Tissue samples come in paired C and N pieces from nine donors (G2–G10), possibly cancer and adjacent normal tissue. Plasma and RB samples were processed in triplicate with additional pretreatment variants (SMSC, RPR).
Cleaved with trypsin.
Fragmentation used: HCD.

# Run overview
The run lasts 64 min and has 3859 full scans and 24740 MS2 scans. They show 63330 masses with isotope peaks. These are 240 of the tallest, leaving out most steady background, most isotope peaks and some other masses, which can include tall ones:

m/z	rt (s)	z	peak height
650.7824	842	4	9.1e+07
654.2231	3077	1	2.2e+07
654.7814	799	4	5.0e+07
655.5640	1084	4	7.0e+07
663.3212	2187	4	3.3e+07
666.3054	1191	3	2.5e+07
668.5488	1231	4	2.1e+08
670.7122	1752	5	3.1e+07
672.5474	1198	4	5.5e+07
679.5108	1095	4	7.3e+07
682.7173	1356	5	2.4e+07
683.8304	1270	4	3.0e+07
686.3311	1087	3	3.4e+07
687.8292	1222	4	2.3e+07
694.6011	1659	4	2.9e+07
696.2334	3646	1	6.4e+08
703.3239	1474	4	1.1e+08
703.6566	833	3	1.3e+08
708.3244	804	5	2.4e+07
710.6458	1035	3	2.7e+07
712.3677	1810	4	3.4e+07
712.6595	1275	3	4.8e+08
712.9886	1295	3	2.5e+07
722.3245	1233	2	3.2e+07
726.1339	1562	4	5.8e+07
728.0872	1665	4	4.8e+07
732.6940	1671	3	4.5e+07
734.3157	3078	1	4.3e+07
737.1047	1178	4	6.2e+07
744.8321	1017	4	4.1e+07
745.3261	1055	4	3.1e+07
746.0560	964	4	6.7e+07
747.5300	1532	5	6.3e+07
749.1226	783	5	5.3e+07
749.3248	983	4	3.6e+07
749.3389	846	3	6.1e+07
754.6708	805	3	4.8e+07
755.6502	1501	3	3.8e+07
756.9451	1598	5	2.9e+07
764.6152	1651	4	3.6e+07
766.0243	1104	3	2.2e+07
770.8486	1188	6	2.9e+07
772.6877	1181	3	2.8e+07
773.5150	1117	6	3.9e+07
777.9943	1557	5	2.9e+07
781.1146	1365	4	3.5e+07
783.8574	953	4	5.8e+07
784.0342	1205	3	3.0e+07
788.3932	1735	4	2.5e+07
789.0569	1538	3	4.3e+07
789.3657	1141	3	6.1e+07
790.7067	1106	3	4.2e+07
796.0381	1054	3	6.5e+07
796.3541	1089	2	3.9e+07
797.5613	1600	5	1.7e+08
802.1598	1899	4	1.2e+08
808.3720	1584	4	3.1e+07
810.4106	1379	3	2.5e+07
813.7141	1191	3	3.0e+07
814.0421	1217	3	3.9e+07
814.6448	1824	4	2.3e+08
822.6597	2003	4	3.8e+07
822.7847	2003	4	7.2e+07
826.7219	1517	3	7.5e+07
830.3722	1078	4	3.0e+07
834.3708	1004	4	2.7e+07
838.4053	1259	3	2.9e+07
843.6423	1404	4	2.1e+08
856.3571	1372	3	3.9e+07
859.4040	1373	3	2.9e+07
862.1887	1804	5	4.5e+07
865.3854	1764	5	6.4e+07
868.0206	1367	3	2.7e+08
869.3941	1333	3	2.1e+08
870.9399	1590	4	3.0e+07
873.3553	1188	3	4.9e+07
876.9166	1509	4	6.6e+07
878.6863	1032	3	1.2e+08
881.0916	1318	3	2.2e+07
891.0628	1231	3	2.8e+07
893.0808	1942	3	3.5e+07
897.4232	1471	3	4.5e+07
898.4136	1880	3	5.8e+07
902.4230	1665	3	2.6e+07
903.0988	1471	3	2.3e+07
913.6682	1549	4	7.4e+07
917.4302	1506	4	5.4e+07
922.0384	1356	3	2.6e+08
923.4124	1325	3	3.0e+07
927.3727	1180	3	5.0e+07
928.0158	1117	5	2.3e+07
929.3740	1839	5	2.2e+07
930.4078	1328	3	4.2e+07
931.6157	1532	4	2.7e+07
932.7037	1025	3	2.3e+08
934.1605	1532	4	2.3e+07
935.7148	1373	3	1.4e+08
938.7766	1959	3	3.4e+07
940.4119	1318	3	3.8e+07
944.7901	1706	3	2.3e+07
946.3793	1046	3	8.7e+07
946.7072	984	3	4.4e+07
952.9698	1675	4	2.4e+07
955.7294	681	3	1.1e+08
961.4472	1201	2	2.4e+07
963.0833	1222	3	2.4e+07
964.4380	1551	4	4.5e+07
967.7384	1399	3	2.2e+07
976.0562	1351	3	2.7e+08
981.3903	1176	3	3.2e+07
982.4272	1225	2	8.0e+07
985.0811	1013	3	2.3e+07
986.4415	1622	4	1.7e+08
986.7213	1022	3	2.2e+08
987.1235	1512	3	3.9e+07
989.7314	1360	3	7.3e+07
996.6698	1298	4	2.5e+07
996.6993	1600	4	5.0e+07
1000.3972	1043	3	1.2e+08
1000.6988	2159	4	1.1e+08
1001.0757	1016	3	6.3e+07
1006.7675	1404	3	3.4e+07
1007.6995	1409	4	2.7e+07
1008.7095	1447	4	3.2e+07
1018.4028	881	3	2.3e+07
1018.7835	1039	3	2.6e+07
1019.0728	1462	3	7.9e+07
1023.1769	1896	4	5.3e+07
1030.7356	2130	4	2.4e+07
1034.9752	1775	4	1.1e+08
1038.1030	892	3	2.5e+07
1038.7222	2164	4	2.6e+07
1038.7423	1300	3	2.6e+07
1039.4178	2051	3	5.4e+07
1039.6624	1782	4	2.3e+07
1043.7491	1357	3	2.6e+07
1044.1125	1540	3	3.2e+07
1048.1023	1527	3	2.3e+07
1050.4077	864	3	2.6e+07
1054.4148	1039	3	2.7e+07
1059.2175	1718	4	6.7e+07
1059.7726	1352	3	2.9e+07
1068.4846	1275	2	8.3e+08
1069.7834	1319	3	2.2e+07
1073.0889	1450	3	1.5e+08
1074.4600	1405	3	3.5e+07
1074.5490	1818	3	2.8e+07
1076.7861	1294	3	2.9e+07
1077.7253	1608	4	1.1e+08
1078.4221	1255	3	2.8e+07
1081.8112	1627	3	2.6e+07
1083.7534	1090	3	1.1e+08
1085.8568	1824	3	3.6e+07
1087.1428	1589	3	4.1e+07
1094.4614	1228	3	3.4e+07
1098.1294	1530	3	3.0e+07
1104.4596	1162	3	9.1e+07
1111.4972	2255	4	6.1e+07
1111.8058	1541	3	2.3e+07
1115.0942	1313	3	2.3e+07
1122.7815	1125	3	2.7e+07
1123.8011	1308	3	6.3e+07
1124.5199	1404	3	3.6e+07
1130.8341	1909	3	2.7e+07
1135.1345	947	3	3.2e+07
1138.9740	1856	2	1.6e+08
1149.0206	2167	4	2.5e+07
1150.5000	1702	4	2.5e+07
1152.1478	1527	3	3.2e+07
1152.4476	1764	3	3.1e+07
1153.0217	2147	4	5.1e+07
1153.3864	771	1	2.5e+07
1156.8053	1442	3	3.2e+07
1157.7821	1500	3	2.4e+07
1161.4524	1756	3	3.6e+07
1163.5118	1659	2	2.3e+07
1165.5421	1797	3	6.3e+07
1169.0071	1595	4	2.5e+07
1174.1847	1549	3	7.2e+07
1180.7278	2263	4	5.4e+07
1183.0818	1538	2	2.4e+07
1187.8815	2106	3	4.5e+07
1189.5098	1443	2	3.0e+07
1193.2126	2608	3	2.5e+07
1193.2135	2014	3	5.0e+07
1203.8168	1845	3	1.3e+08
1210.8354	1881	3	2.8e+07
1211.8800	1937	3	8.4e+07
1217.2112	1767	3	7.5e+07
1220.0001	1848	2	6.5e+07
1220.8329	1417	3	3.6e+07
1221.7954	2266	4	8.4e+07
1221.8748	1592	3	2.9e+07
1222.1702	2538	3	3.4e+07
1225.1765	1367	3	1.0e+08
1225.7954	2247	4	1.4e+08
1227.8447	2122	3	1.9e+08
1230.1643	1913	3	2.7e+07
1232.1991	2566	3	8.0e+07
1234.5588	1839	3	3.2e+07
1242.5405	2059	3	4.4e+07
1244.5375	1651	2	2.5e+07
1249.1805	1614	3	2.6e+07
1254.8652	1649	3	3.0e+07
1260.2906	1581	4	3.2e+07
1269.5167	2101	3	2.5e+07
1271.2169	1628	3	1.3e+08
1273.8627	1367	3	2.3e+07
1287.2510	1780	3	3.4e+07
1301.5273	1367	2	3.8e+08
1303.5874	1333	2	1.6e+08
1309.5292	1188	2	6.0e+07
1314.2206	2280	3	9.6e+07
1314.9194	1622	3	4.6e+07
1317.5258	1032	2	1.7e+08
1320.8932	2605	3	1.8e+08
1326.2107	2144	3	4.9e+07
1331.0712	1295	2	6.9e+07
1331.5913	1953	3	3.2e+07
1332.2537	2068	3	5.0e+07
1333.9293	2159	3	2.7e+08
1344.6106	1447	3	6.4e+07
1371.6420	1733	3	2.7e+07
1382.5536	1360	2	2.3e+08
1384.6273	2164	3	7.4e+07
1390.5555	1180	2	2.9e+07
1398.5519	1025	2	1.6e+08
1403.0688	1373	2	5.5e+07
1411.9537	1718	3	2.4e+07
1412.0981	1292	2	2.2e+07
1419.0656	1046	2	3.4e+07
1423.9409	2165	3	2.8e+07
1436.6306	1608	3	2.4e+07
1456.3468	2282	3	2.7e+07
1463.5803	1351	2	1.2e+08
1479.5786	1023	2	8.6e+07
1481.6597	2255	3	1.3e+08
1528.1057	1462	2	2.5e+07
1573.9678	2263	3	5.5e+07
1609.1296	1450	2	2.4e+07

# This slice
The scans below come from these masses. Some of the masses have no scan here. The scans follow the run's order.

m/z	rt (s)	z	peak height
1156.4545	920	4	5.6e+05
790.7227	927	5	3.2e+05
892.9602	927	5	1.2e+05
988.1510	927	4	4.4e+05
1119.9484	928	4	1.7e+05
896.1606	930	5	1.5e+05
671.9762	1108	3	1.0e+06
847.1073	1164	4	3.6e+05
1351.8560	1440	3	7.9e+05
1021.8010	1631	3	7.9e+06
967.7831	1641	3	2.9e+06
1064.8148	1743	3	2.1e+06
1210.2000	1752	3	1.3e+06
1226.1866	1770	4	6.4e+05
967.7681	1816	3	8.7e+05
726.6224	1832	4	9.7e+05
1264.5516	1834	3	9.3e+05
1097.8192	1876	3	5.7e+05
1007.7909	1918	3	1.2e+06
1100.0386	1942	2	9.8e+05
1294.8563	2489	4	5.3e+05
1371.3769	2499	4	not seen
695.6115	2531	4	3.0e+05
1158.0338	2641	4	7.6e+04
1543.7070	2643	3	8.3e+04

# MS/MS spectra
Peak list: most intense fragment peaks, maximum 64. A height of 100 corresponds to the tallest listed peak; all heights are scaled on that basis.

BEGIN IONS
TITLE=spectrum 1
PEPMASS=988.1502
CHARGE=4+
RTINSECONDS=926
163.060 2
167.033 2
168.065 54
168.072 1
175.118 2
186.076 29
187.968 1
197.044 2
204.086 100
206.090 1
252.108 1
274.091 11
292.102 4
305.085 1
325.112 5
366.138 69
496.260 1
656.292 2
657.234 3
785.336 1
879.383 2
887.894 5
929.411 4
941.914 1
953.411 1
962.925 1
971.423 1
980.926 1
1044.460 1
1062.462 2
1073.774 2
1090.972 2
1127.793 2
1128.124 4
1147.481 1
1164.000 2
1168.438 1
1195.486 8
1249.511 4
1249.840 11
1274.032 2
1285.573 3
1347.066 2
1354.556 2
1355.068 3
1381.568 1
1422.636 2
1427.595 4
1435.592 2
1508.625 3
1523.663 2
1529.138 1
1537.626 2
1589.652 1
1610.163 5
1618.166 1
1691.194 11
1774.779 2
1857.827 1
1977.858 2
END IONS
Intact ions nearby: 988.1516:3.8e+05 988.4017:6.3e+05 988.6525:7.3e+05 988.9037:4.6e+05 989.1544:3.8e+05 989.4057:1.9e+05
Assignment: NHTHGAC[Carbamidomethyl]LVEC[Carbamidomethyl]PSHR carrying about 2175 Da of N-glycan of unsettled composition (highly likely, 90%)
Annotated peaks: 168.065 is HexNAc-2H2O, 175.118 is y1, 186.076 is HexNAc-H2O, 204.086 is HexNAc, 252.108 is b2, 366.138 is HexHexNAc, 496.260 is y4, 656.292 is y5, 785.336 is y6, 887.894 is Y0++, 1062.462 is Y1+Fuc++, 1090.972 is Y2++, 1164.000 is Y2+Fuc++, 1285.573 is y11, 1422.636 is y12, 1523.663 is y13, 1774.779 is Y0, 1977.858 is Y1

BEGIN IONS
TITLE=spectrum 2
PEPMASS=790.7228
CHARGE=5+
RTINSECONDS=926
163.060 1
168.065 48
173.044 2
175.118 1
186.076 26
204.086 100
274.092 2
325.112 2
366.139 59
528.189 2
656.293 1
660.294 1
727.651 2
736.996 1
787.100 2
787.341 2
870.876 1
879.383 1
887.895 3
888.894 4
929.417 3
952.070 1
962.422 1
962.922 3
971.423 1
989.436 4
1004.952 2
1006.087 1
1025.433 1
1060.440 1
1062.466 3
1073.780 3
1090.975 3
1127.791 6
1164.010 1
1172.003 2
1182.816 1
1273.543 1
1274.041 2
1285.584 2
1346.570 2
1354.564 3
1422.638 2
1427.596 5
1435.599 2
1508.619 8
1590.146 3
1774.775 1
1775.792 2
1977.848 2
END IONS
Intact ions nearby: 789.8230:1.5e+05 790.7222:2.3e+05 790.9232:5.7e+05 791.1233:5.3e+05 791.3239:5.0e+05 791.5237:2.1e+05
Assignment: N[Glycan:HexNAc6Hex5Fuc1]HTHGAC[Carbamidomethyl]LVEC[Carbamidomethyl]PSHR (highly likely, 90%)
Annotated peaks: 168.065 is HexNAc-2H2O, 175.118 is y1, 186.076 is HexNAc-H2O, 204.086 is HexNAc, 366.139 is HexHexNAc, 528.189 is Hex2HexNAc, 656.293 is y5, 727.651 is Y2+++, 887.895 is Y0++, 989.436 is Y1++, 1062.466 is Y1+Fuc++, 1090.975 is Y2++, 1164.010 is Y2+Fuc++, 1172.003 is Y3++, 1285.584 is y11, 1422.638 is y12, 1774.775 is Y0, 1775.792 is Y0 isotope, 1977.848 is Y1

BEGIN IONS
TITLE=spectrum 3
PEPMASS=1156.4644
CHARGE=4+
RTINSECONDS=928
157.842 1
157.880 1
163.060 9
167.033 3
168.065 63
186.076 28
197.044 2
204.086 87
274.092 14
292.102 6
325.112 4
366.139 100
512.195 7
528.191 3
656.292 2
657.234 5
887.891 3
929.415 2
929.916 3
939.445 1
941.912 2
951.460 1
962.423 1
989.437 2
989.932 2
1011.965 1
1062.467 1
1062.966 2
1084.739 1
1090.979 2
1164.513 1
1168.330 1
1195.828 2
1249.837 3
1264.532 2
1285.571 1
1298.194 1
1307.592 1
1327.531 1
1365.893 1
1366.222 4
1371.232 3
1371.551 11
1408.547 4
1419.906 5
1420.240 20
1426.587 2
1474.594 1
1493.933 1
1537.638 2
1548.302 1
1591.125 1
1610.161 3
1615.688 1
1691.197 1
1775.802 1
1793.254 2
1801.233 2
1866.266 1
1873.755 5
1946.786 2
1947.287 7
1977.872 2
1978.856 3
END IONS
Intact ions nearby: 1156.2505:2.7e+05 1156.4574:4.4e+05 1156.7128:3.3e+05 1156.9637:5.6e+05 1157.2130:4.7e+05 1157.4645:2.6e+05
Assignment: unassigned

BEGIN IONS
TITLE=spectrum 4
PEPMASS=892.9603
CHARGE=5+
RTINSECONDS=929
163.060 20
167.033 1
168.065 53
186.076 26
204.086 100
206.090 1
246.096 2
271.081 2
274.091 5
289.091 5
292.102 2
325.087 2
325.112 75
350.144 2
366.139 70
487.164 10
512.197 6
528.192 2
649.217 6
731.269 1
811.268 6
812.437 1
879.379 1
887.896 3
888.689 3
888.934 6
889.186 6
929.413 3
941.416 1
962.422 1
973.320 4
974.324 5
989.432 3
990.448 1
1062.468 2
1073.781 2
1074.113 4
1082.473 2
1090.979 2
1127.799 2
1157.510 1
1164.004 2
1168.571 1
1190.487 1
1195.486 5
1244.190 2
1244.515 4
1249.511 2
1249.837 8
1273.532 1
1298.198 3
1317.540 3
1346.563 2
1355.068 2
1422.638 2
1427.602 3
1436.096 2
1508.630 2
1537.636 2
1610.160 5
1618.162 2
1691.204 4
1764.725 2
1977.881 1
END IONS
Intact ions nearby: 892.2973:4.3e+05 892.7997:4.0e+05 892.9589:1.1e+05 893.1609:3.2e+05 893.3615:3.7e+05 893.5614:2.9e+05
Assignment: NHTHGAC[Carbamidomethyl]LVEC[Carbamidomethyl]PSHR plus an N-glycan near 2686 Da; its composition is open (highly likely, 90%)
Annotated peaks: 168.065 is HexNAc-2H2O, 186.076 is HexNAc-H2O, 204.086 is HexNAc, 366.139 is HexHexNAc, 512.197 is HexHexNAcFuc, 528.192 is Hex2HexNAc, 887.896 is Y0++, 989.432 is Y1++, 990.448 is b9, 1062.468 is Y1+Fuc++, 1090.979 is Y2++, 1157.510 is y9, 1164.004 is Y2+Fuc++, 1422.638 is y12, 1977.881 is Y1

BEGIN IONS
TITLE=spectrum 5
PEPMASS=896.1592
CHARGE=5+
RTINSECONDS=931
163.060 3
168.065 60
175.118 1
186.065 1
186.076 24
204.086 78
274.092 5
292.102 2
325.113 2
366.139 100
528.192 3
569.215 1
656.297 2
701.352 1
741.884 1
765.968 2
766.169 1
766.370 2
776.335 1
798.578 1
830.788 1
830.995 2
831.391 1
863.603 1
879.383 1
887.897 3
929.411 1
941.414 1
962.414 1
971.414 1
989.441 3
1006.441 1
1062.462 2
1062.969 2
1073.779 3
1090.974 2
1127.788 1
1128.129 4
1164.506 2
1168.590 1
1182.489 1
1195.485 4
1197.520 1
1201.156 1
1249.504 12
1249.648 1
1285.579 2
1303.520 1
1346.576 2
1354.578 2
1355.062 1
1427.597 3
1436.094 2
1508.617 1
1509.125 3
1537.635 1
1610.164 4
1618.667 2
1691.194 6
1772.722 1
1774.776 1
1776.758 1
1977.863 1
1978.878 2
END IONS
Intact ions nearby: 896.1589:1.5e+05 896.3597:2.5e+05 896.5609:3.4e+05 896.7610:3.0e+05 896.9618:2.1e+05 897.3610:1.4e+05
Assignment: NHTHGAC[Carbamidomethyl]LVEC[Carbamidomethyl]PSHR plus an N-glycan near 2702 Da; its composition is open (highly likely, 90%)
Annotated peaks: 168.065 is HexNAc-2H2O, 175.118 is y1, 186.076 is HexNAc-H2O, 204.086 is HexNAc, 366.139 is HexHexNAc, 528.192 is Hex2HexNAc, 656.297 is y5, 776.335 is Y2+Fuc+++, 887.897 is Y0++, 989.441 is Y1++, 1062.462 is Y1+Fuc++, 1062.969 is Y1+Fuc++ isotope, 1090.974 is Y2++, 1285.579 is y11, 1774.776 is Y0, 1977.863 is Y1, 1978.878 is Y1 isotope

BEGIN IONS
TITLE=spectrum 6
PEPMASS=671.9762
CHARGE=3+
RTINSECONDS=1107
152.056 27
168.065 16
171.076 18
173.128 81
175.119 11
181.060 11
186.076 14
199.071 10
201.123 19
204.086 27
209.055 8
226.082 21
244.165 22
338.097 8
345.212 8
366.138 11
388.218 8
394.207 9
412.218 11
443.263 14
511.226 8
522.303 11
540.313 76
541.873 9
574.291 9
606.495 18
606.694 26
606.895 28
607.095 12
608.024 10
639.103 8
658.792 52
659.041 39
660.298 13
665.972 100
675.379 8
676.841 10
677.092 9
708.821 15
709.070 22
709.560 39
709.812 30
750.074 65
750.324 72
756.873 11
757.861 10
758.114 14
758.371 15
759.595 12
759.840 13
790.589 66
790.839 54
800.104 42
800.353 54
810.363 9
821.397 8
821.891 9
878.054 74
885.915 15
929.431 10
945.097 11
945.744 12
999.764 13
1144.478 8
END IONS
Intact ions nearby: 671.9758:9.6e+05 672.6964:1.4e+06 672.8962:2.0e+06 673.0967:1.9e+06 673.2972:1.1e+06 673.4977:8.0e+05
Assignment: ENEEDEHSVNYKPPAQK (more likely than not, 80%)
Annotated peaks: 226.082 is b2-H2O, 443.263 is y4, 540.313 is y5, 665.972 is parent-H2O+++, 756.873 is y13++, 821.397 is y14++, 885.915 is y15++

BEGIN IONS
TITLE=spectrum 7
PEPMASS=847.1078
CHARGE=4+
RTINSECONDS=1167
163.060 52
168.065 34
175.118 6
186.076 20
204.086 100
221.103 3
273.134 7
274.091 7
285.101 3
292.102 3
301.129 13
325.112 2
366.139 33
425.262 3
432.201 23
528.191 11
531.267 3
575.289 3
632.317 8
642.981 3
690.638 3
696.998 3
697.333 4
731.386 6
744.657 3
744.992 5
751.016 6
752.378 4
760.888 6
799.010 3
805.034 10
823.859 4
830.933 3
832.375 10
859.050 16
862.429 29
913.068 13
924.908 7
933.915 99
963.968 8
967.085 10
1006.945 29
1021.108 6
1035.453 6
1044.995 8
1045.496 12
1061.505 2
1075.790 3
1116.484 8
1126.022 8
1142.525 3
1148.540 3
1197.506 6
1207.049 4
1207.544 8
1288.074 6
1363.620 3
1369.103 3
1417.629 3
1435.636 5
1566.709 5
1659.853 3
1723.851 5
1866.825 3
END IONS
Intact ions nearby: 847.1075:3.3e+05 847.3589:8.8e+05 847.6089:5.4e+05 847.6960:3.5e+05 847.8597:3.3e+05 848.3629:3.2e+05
Assignment: M[Oxidation]HLNGSNVQVLHR, glycosylated (about 1865 Da of glycan, composition uncertain) (highly likely, 90%)
Annotated peaks: 168.065 is HexNAc-2H2O, 175.118 is y1, 186.076 is HexNAc-H2O, 204.086 is HexNAc, 221.103 is b2-CH4SO, 285.101 is b2, 366.139 is HexHexNAc, 425.262 is y3, 528.191 is Hex2HexNAc, 575.289 is Y1+++, 642.981 is Y2+++, 696.998 is Y3+++, 697.333 is Y3+++ isotope, 751.016 is Y4+++, 760.888 is Y0++, 805.034 is Y5+++, 862.429 is Y1++, 963.968 is Y2++, 1044.995 is Y3++, 1045.496 is Y3++ isotope, 1126.022 is Y4++, 1207.049 is Y5++, 1207.544 is Y5++ isotope, 1723.851 is Y1

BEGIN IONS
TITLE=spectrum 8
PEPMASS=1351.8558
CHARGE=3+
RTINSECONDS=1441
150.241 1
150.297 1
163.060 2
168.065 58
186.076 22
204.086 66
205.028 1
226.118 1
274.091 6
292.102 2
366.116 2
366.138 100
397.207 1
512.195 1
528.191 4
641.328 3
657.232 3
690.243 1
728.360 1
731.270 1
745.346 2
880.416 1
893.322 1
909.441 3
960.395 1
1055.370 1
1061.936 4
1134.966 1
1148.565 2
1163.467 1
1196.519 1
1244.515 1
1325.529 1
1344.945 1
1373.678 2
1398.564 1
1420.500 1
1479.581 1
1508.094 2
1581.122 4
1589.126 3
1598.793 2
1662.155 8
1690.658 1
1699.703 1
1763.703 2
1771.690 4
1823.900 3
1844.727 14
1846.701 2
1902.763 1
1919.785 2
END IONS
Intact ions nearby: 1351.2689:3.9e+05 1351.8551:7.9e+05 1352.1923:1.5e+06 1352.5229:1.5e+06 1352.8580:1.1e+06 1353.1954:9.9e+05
Assignment: NPC[Carbamidomethyl]TSEQNC[Carbamidomethyl]TSPFSYK carrying about 2134 Da of N-glycan of unsettled composition (highly likely, 90%)
Annotated peaks: 168.065 is HexNAc-2H2O, 186.076 is HexNAc-H2O, 204.086 is HexNAc, 366.138 is HexHexNAc, 397.207 is y3, 512.195 is HexHexNAcFuc, 528.191 is Hex2HexNAc, 641.328 is y5, 728.360 is y6, 960.395 is Y0++, 1061.936 is Y1++, 1134.966 is Y1+Fuc++, 1163.467 is Y2++, 1244.515 is Y3++, 1325.529 is Y4++, 1690.658 is y14-H2O, 1919.785 is Y0

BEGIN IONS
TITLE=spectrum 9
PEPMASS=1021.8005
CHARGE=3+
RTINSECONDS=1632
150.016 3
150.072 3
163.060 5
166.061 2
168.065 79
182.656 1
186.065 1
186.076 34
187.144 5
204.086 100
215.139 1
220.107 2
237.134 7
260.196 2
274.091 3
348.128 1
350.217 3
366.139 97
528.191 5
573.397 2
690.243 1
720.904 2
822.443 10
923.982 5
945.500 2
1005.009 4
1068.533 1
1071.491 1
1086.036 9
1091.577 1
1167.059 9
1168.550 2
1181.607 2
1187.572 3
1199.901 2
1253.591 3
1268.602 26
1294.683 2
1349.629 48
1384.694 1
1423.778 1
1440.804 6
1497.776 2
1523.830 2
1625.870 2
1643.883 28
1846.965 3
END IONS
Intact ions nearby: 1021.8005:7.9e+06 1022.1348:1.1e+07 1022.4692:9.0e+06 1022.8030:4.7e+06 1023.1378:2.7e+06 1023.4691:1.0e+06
Assignment: VHIN[Glycan:HexNAc4Hex5]TTSDSILLK (highly likely, 90%)
Annotated peaks: 168.065 is HexNAc-2H2O, 186.076 is HexNAc-H2O, 187.144 is y3++, 204.086 is HexNAc, 237.134 is b2, 260.196 is y2, 350.217 is b3, 366.139 is HexHexNAc, 528.191 is Hex2HexNAc, 573.397 is y5, 720.904 is Y0++, 822.443 is Y1++, 923.982 is Y2++, 1005.009 is Y3++, 1068.533 is b10, 1086.036 is Y4++, 1091.577 is y10, 1167.059 is Y5++, 1181.607 is b11, 1294.683 is b12, 1440.804 is Y0, 1643.883 is Y1, 1846.965 is Y2

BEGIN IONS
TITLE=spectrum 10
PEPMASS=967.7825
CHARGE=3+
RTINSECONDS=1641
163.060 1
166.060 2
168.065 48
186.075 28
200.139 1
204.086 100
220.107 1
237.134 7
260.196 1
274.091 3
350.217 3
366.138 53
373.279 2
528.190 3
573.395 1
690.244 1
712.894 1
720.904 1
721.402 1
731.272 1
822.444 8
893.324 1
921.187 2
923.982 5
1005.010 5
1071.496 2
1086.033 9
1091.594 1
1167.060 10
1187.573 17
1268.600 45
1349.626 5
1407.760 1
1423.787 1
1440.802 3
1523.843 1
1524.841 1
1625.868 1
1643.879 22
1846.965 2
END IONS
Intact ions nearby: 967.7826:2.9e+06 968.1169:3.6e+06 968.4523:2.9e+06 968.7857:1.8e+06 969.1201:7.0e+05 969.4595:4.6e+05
Assignment: VHIN[Glycan:HexNAc4Hex4]TTSDSILLK (highly likely, 90%)
Annotated peaks: 168.065 is HexNAc-2H2O, 186.075 is HexNAc-H2O, 204.086 is HexNAc, 237.134 is b2, 260.196 is y2, 350.217 is b3, 366.138 is HexHexNAc, 373.279 is y3, 528.190 is Hex2HexNAc, 573.395 is y5, 720.904 is Y0++, 721.402 is Y0++ isotope, 822.444 is Y1++, 923.982 is Y2++, 1005.010 is Y3++, 1086.033 is Y4++, 1091.594 is y10, 1167.060 is Y5++, 1440.802 is Y0, 1643.879 is Y1, 1846.965 is Y2

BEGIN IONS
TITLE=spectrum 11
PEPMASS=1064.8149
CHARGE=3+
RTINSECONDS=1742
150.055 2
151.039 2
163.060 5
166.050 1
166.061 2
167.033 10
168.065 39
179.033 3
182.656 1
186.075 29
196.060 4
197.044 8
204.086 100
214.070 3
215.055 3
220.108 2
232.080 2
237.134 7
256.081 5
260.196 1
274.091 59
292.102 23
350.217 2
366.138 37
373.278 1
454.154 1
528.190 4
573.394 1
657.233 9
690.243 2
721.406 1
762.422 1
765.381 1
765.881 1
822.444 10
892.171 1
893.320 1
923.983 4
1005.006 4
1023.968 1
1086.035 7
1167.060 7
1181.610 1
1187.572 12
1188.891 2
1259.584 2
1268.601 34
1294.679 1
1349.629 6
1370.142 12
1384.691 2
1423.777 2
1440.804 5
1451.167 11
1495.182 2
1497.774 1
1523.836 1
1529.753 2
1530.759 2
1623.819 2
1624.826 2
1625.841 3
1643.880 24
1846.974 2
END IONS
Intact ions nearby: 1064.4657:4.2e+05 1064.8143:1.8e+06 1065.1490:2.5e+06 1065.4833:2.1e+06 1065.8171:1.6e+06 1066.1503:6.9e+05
Assignment: VHINTTSDSILLK carrying about 1752 Da of N-glycan of unsettled composition (highly likely, 90%)
Annotated peaks: 168.065 is HexNAc-2H2O, 186.075 is HexNAc-H2O, 204.086 is HexNAc, 237.134 is b2, 260.196 is y2, 274.091 is NeuAc-H2O, 292.102 is NeuAc, 350.217 is b3, 366.138 is HexHexNAc, 373.278 is y3, 528.190 is Hex2HexNAc, 573.394 is y5, 657.233 is HexHexNAcNeuAc, 822.444 is Y1++, 923.983 is Y2++, 1005.006 is Y3++, 1086.035 is Y4++, 1167.060 is Y5++, 1181.610 is b11, 1440.804 is Y0, 1643.880 is Y1

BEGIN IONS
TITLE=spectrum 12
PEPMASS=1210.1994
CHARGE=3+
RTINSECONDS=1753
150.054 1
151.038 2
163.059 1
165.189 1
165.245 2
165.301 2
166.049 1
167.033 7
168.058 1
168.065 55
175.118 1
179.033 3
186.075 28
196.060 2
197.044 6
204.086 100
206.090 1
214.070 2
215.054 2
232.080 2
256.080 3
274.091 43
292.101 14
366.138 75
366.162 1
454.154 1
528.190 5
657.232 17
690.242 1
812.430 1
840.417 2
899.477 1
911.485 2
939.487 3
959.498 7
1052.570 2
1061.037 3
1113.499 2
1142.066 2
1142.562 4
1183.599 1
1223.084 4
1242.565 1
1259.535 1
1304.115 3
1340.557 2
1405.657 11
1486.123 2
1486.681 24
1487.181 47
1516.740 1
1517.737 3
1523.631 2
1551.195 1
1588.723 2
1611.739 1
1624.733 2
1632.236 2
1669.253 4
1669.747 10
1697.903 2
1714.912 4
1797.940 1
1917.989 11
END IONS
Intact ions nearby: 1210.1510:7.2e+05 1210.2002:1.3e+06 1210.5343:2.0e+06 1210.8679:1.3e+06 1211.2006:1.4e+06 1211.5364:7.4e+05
Assignment: LGTSLSSGHVLMN[Glycan:HexNAc4Hex5NeuAc1]GTLK (highly likely, 90%)
Annotated peaks: 168.065 is HexNAc-2H2O, 186.075 is HexNAc-H2O, 204.086 is HexNAc, 274.091 is NeuAc-H2O, 292.101 is NeuAc, 366.138 is HexHexNAc, 528.190 is Hex2HexNAc, 657.232 is HexHexNAcNeuAc, 812.430 is a9, 840.417 is b9, 939.487 is b10, 959.498 is Y1++, 1052.570 is b11, 1061.037 is Y2++, 1142.066 is Y3++, 1142.562 is Y3++ isotope, 1183.599 is b12, 1223.084 is Y4++, 1304.115 is Y5++, 1714.912 is Y0, 1917.989 is Y1

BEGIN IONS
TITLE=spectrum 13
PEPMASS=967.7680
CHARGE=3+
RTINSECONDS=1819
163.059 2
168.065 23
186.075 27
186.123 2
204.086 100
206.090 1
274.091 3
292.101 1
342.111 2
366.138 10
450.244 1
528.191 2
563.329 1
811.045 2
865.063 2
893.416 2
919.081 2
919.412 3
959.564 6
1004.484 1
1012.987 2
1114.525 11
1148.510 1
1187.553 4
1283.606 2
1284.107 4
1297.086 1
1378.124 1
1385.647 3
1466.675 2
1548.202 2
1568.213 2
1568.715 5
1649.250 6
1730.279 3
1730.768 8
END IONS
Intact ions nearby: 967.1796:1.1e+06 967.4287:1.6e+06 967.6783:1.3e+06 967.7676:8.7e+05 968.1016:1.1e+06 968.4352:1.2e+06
Assignment: unassigned

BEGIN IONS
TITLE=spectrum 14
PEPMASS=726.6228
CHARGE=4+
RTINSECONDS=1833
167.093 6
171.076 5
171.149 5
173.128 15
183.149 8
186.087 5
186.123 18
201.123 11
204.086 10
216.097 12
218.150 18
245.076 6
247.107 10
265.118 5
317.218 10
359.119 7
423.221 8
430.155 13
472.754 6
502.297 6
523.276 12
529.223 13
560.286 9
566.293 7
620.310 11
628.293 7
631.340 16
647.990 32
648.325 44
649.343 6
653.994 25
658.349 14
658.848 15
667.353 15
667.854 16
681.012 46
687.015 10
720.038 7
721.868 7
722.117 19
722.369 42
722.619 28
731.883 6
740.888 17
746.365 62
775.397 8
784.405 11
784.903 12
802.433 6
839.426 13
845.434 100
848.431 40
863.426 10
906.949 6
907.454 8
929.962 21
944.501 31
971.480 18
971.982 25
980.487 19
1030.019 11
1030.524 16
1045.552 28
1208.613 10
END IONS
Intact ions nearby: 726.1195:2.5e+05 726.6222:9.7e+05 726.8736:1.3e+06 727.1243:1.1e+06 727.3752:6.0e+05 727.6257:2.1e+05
Assignment: GKPIH[Carbamidomethyl]HFLGTSTFSQYTVVDENAVAK (less likely, 35%); alternatively GKPIHH[Carbamidomethyl]FLGTSTFSQYTVVDENAVAK (less likely, 35%)
Annotated peaks for the leading candidate: 186.087 is internal NA, 186.123 is b2, 201.123 is y2-NH3, 216.097 is internal SQ, 218.150 is y2, 245.076 is internal DE, 247.107 is internal YT-H2O, 265.118 is internal YT, 317.218 is y3, 359.119 is internal DEN, 423.221 is y8++, 430.155 is internal DENA, 472.754 is y9++, 502.297 is y5, 523.276 is y10++, 620.310 is b16+++, 631.340 is y6, 653.994 is b17+++, 658.349 is b12-H2O++, 658.848 is b12-H2O++ isotope, 667.353 is b12++, 667.854 is b12++ isotope, 687.015 is b18+++, 720.038 is b19+++, 722.117 is parent-H2O++++, 722.369 is parent-NH3++++, 722.619 is parent-NH3++++ isotope, 731.883 is b13-H2O++, 740.888 is b13++, 746.365 is y7, 775.397 is b14-H2O++, 784.405 is b14++, 784.903 is b14++ isotope, 802.433 is internal PIH[Carbamidomethyl]HFL, 845.434 is y8, 848.431 is b15++, 929.962 is b16++, 944.501 is y9, 971.480 is b17-H2O++, 971.982 is b17-NH3++, 980.487 is b17++, 1030.019 is b18++, 1030.524 is b18++ isotope, 1045.552 is y10, 1208.613 is y11

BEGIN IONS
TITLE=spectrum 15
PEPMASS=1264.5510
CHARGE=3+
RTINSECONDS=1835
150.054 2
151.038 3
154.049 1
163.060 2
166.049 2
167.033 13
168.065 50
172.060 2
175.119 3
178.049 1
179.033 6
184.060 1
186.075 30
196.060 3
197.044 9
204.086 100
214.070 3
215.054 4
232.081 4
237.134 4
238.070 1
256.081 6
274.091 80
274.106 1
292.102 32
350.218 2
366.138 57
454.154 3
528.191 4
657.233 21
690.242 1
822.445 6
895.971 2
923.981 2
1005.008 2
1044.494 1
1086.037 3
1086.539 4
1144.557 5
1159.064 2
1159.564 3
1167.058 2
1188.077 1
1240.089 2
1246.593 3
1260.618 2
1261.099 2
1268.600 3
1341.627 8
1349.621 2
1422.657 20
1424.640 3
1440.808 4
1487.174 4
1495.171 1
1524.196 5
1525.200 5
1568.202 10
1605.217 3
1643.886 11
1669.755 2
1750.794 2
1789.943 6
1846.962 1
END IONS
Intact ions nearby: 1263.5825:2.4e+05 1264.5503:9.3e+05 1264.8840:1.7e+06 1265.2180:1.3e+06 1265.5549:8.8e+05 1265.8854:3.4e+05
Assignment: no reliable match

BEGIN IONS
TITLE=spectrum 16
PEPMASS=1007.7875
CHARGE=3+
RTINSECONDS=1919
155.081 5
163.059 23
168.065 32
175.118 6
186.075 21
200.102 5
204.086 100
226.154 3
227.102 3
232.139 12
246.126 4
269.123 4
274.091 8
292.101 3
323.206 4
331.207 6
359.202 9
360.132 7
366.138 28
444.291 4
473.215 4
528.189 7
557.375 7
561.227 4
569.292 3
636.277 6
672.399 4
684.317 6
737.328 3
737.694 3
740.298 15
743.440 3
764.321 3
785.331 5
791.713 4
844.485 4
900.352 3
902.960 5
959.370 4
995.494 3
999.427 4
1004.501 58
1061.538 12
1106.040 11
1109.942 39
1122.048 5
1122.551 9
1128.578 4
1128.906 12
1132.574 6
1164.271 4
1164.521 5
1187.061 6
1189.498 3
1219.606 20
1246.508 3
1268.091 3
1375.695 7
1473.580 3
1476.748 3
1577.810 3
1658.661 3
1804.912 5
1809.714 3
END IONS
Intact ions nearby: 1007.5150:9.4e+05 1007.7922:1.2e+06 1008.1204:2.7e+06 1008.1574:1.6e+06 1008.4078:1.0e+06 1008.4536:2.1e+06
Assignment: LNTTGVSAGC[Carbamidomethyl]TADLLVGR plus an N-glycan near 1216 Da; its composition is open (highly likely, 90%)
Annotated peaks: 168.065 is HexNAc-2H2O, 175.118 is y1, 186.075 is HexNAc-H2O, 204.086 is HexNAc, 232.139 is y2, 331.207 is y3, 366.138 is HexHexNAc, 444.291 is y4, 528.189 is Hex2HexNAc, 557.375 is y5, 569.292 is b6-NH3, 672.399 is y6, 737.694 is Y2+++, 743.440 is y7, 791.713 is Y3+++, 844.485 is y8, 902.960 is Y0++, 1061.538 is y10, 1106.040 is Y2++, 1132.574 is y11, 1187.061 is Y3++, 1219.606 is y12, 1268.091 is Y4++, 1375.695 is y14, 1476.748 is y15, 1804.912 is Y0

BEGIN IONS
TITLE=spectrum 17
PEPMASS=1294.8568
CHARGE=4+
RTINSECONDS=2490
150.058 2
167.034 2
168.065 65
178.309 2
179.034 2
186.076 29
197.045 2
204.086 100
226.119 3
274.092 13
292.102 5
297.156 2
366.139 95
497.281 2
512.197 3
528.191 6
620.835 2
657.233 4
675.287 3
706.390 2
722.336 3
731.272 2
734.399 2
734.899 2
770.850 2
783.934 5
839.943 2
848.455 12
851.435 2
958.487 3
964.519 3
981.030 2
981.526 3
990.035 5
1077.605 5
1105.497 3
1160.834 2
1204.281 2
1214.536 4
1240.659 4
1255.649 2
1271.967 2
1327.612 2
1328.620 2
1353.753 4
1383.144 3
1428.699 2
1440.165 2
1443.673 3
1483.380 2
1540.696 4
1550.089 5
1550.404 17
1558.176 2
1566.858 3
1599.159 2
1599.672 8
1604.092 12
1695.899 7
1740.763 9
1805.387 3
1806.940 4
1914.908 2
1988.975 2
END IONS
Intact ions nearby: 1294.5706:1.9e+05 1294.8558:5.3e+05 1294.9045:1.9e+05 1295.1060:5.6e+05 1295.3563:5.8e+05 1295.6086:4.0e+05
Assignment: unidentified

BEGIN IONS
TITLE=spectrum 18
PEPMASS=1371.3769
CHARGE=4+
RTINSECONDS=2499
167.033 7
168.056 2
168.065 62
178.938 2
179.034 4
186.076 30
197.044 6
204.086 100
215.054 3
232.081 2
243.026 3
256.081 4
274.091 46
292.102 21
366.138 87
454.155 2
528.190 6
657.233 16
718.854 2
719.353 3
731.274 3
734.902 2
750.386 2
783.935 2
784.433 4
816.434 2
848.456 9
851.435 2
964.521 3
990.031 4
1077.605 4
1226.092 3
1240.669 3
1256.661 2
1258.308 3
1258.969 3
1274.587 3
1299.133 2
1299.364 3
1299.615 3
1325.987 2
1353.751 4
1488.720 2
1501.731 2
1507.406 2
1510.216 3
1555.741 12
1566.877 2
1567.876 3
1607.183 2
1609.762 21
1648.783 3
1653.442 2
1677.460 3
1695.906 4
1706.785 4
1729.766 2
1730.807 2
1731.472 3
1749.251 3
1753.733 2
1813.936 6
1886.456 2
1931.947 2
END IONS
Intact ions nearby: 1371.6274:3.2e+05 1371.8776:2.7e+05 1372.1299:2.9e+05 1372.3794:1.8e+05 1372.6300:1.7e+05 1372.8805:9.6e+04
Assignment: unknown

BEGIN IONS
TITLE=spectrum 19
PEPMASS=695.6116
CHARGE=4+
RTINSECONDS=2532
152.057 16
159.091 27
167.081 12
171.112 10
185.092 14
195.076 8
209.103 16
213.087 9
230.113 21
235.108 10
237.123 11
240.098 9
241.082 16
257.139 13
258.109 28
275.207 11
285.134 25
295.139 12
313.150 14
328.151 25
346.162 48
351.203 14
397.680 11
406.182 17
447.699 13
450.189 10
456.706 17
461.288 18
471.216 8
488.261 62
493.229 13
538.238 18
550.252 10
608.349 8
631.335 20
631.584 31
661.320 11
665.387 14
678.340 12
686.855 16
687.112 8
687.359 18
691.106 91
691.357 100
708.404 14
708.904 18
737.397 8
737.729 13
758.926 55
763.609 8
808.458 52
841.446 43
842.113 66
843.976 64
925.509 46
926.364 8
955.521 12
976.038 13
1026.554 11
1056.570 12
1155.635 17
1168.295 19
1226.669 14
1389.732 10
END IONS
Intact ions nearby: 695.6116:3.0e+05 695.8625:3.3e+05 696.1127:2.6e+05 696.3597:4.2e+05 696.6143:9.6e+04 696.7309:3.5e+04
Assignment: QEPSQGTTTYAVTSILRVAAEDWKK (almost certain, 99%)
Annotated peaks: 159.091 is imm W, 167.081 is internal PS-H2O, 171.112 is internal AV, 185.092 is internal PS, 230.113 is a2, 235.108 is internal YA, 240.098 is b2-H2O, 241.082 is b2-NH3, 258.109 is b2, 275.207 is y2, 295.139 is internal PSQ-H2O, 313.150 is internal PSQ, 461.288 is y3, 471.216 is internal PSQGT, 608.349 is y10++, 631.335 is y23++++, 631.584 is y23++++ isotope, 691.106 is parent-H2O++++, 691.357 is parent-NH3++++, 708.404 is y12++, 708.904 is y12++ isotope, 737.397 is y20+++, 737.729 is y20+++ isotope, 758.926 is y13++, 808.458 is y14++, 841.446 is y23+++, 843.976 is y15++, 925.509 is y16++, 976.038 is y17++, 1026.554 is y18++

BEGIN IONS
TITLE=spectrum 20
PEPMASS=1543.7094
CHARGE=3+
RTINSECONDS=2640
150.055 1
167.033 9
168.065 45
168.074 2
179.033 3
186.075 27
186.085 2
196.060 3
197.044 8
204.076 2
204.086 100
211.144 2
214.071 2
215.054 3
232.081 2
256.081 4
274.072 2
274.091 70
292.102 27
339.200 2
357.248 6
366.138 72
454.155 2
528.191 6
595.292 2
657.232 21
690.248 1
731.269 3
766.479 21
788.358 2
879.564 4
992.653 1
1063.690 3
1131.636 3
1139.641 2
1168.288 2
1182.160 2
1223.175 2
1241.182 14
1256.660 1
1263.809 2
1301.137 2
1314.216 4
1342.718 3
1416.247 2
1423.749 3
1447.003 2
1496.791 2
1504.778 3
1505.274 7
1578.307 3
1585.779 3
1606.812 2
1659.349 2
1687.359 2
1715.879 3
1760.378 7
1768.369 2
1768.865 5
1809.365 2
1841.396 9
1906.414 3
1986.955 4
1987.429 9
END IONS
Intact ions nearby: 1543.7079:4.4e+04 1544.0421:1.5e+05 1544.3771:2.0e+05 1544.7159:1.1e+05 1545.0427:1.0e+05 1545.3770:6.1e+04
Assignment: IYSN[Glycan:HexNAc4Hex5Fuc1NeuAc2]HSALESLALIPLQAPLK (highly likely, 90%)
Annotated peaks: 168.065 is HexNAc-2H2O, 186.075 is HexNAc-H2O, 204.086 is HexNAc, 211.144 is internal IP, 274.091 is NeuAc-H2O, 292.102 is NeuAc, 339.200 is internal PLQ, 357.248 is y3, 366.138 is HexHexNAc, 528.191 is Hex2HexNAc, 657.232 is HexHexNAcNeuAc, 766.479 is y7, 879.564 is y8, 992.653 is y9, 1063.690 is y10, 1139.641 is Y0++, 1241.182 is Y1++, 1263.809 is y12, 1314.216 is Y1+Fuc++, 1342.718 is Y2++, 1423.749 is Y3++, 1504.778 is Y4++, 1505.274 is Y4++ isotope, 1585.779 is Y5++

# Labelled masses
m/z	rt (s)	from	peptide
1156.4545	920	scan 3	unknown
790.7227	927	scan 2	N[Glycan:HexNAc6Hex5Fuc1]HTHGAC[Carbamidomethyl]LVEC[Carbamidomethyl]PSHR
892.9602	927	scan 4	NHTHGAC[Carbamidomethyl]LVEC[Carbamidomethyl]PSHR, glycosylated (about 2686 Da of glycan, composition uncertain)
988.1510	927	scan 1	NHTHGAC[Carbamidomethyl]LVEC[Carbamidomethyl]PSHR, glycosylated (about 2175 Da of glycan, composition uncertain)
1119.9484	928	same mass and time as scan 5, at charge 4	NHTHGAC[Carbamidomethyl]LVEC[Carbamidomethyl]PSHR carrying about 2702 Da of N-glycan of unsettled composition
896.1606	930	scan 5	NHTHGAC[Carbamidomethyl]LVEC[Carbamidomethyl]PSHR carrying about 2702 Da of N-glycan of unsettled composition
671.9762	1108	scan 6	ENEEDEHSVNYKPPAQK (uncertain)
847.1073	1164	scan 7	M[Oxidation]HLNGSNVQVLHR, glycosylated (about 1865 Da of glycan, composition uncertain)
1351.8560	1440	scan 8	NPC[Carbamidomethyl]TSEQNC[Carbamidomethyl]TSPFSYK carrying about 2134 Da of N-glycan of unsettled composition
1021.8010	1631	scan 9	VHIN[Glycan:HexNAc4Hex5]TTSDSILLK
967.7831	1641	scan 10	VHIN[Glycan:HexNAc4Hex4]TTSDSILLK
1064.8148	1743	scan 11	VHINTTSDSILLK with an N-glycan of about 1752 Da, composition not settled
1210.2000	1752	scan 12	LGTSLSSGHVLMN[Glycan:HexNAc4Hex5NeuAc1]GTLK
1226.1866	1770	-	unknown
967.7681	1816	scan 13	unknown
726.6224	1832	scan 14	GKPIH[Carbamidomethyl]HFLGTSTFSQYTVVDENAVAK (only a guess)
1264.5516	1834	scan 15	unknown
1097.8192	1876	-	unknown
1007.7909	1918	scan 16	LNTTGVSAGC[Carbamidomethyl]TADLLVGR plus an N-glycan near 1216 Da; its composition is open
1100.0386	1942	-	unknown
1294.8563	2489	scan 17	unknown
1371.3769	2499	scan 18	unknown
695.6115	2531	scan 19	QEPSQGTTTYAVTSILRVAAEDWKK
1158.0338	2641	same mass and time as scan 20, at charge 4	IYSN[Glycan:HexNAc4Hex5Fuc1NeuAc2]HSALESLALIPLQAPLK
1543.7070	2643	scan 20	IYSN[Glycan:HexNAc4Hex5Fuc1NeuAc2]HSALESLALIPLQAPLK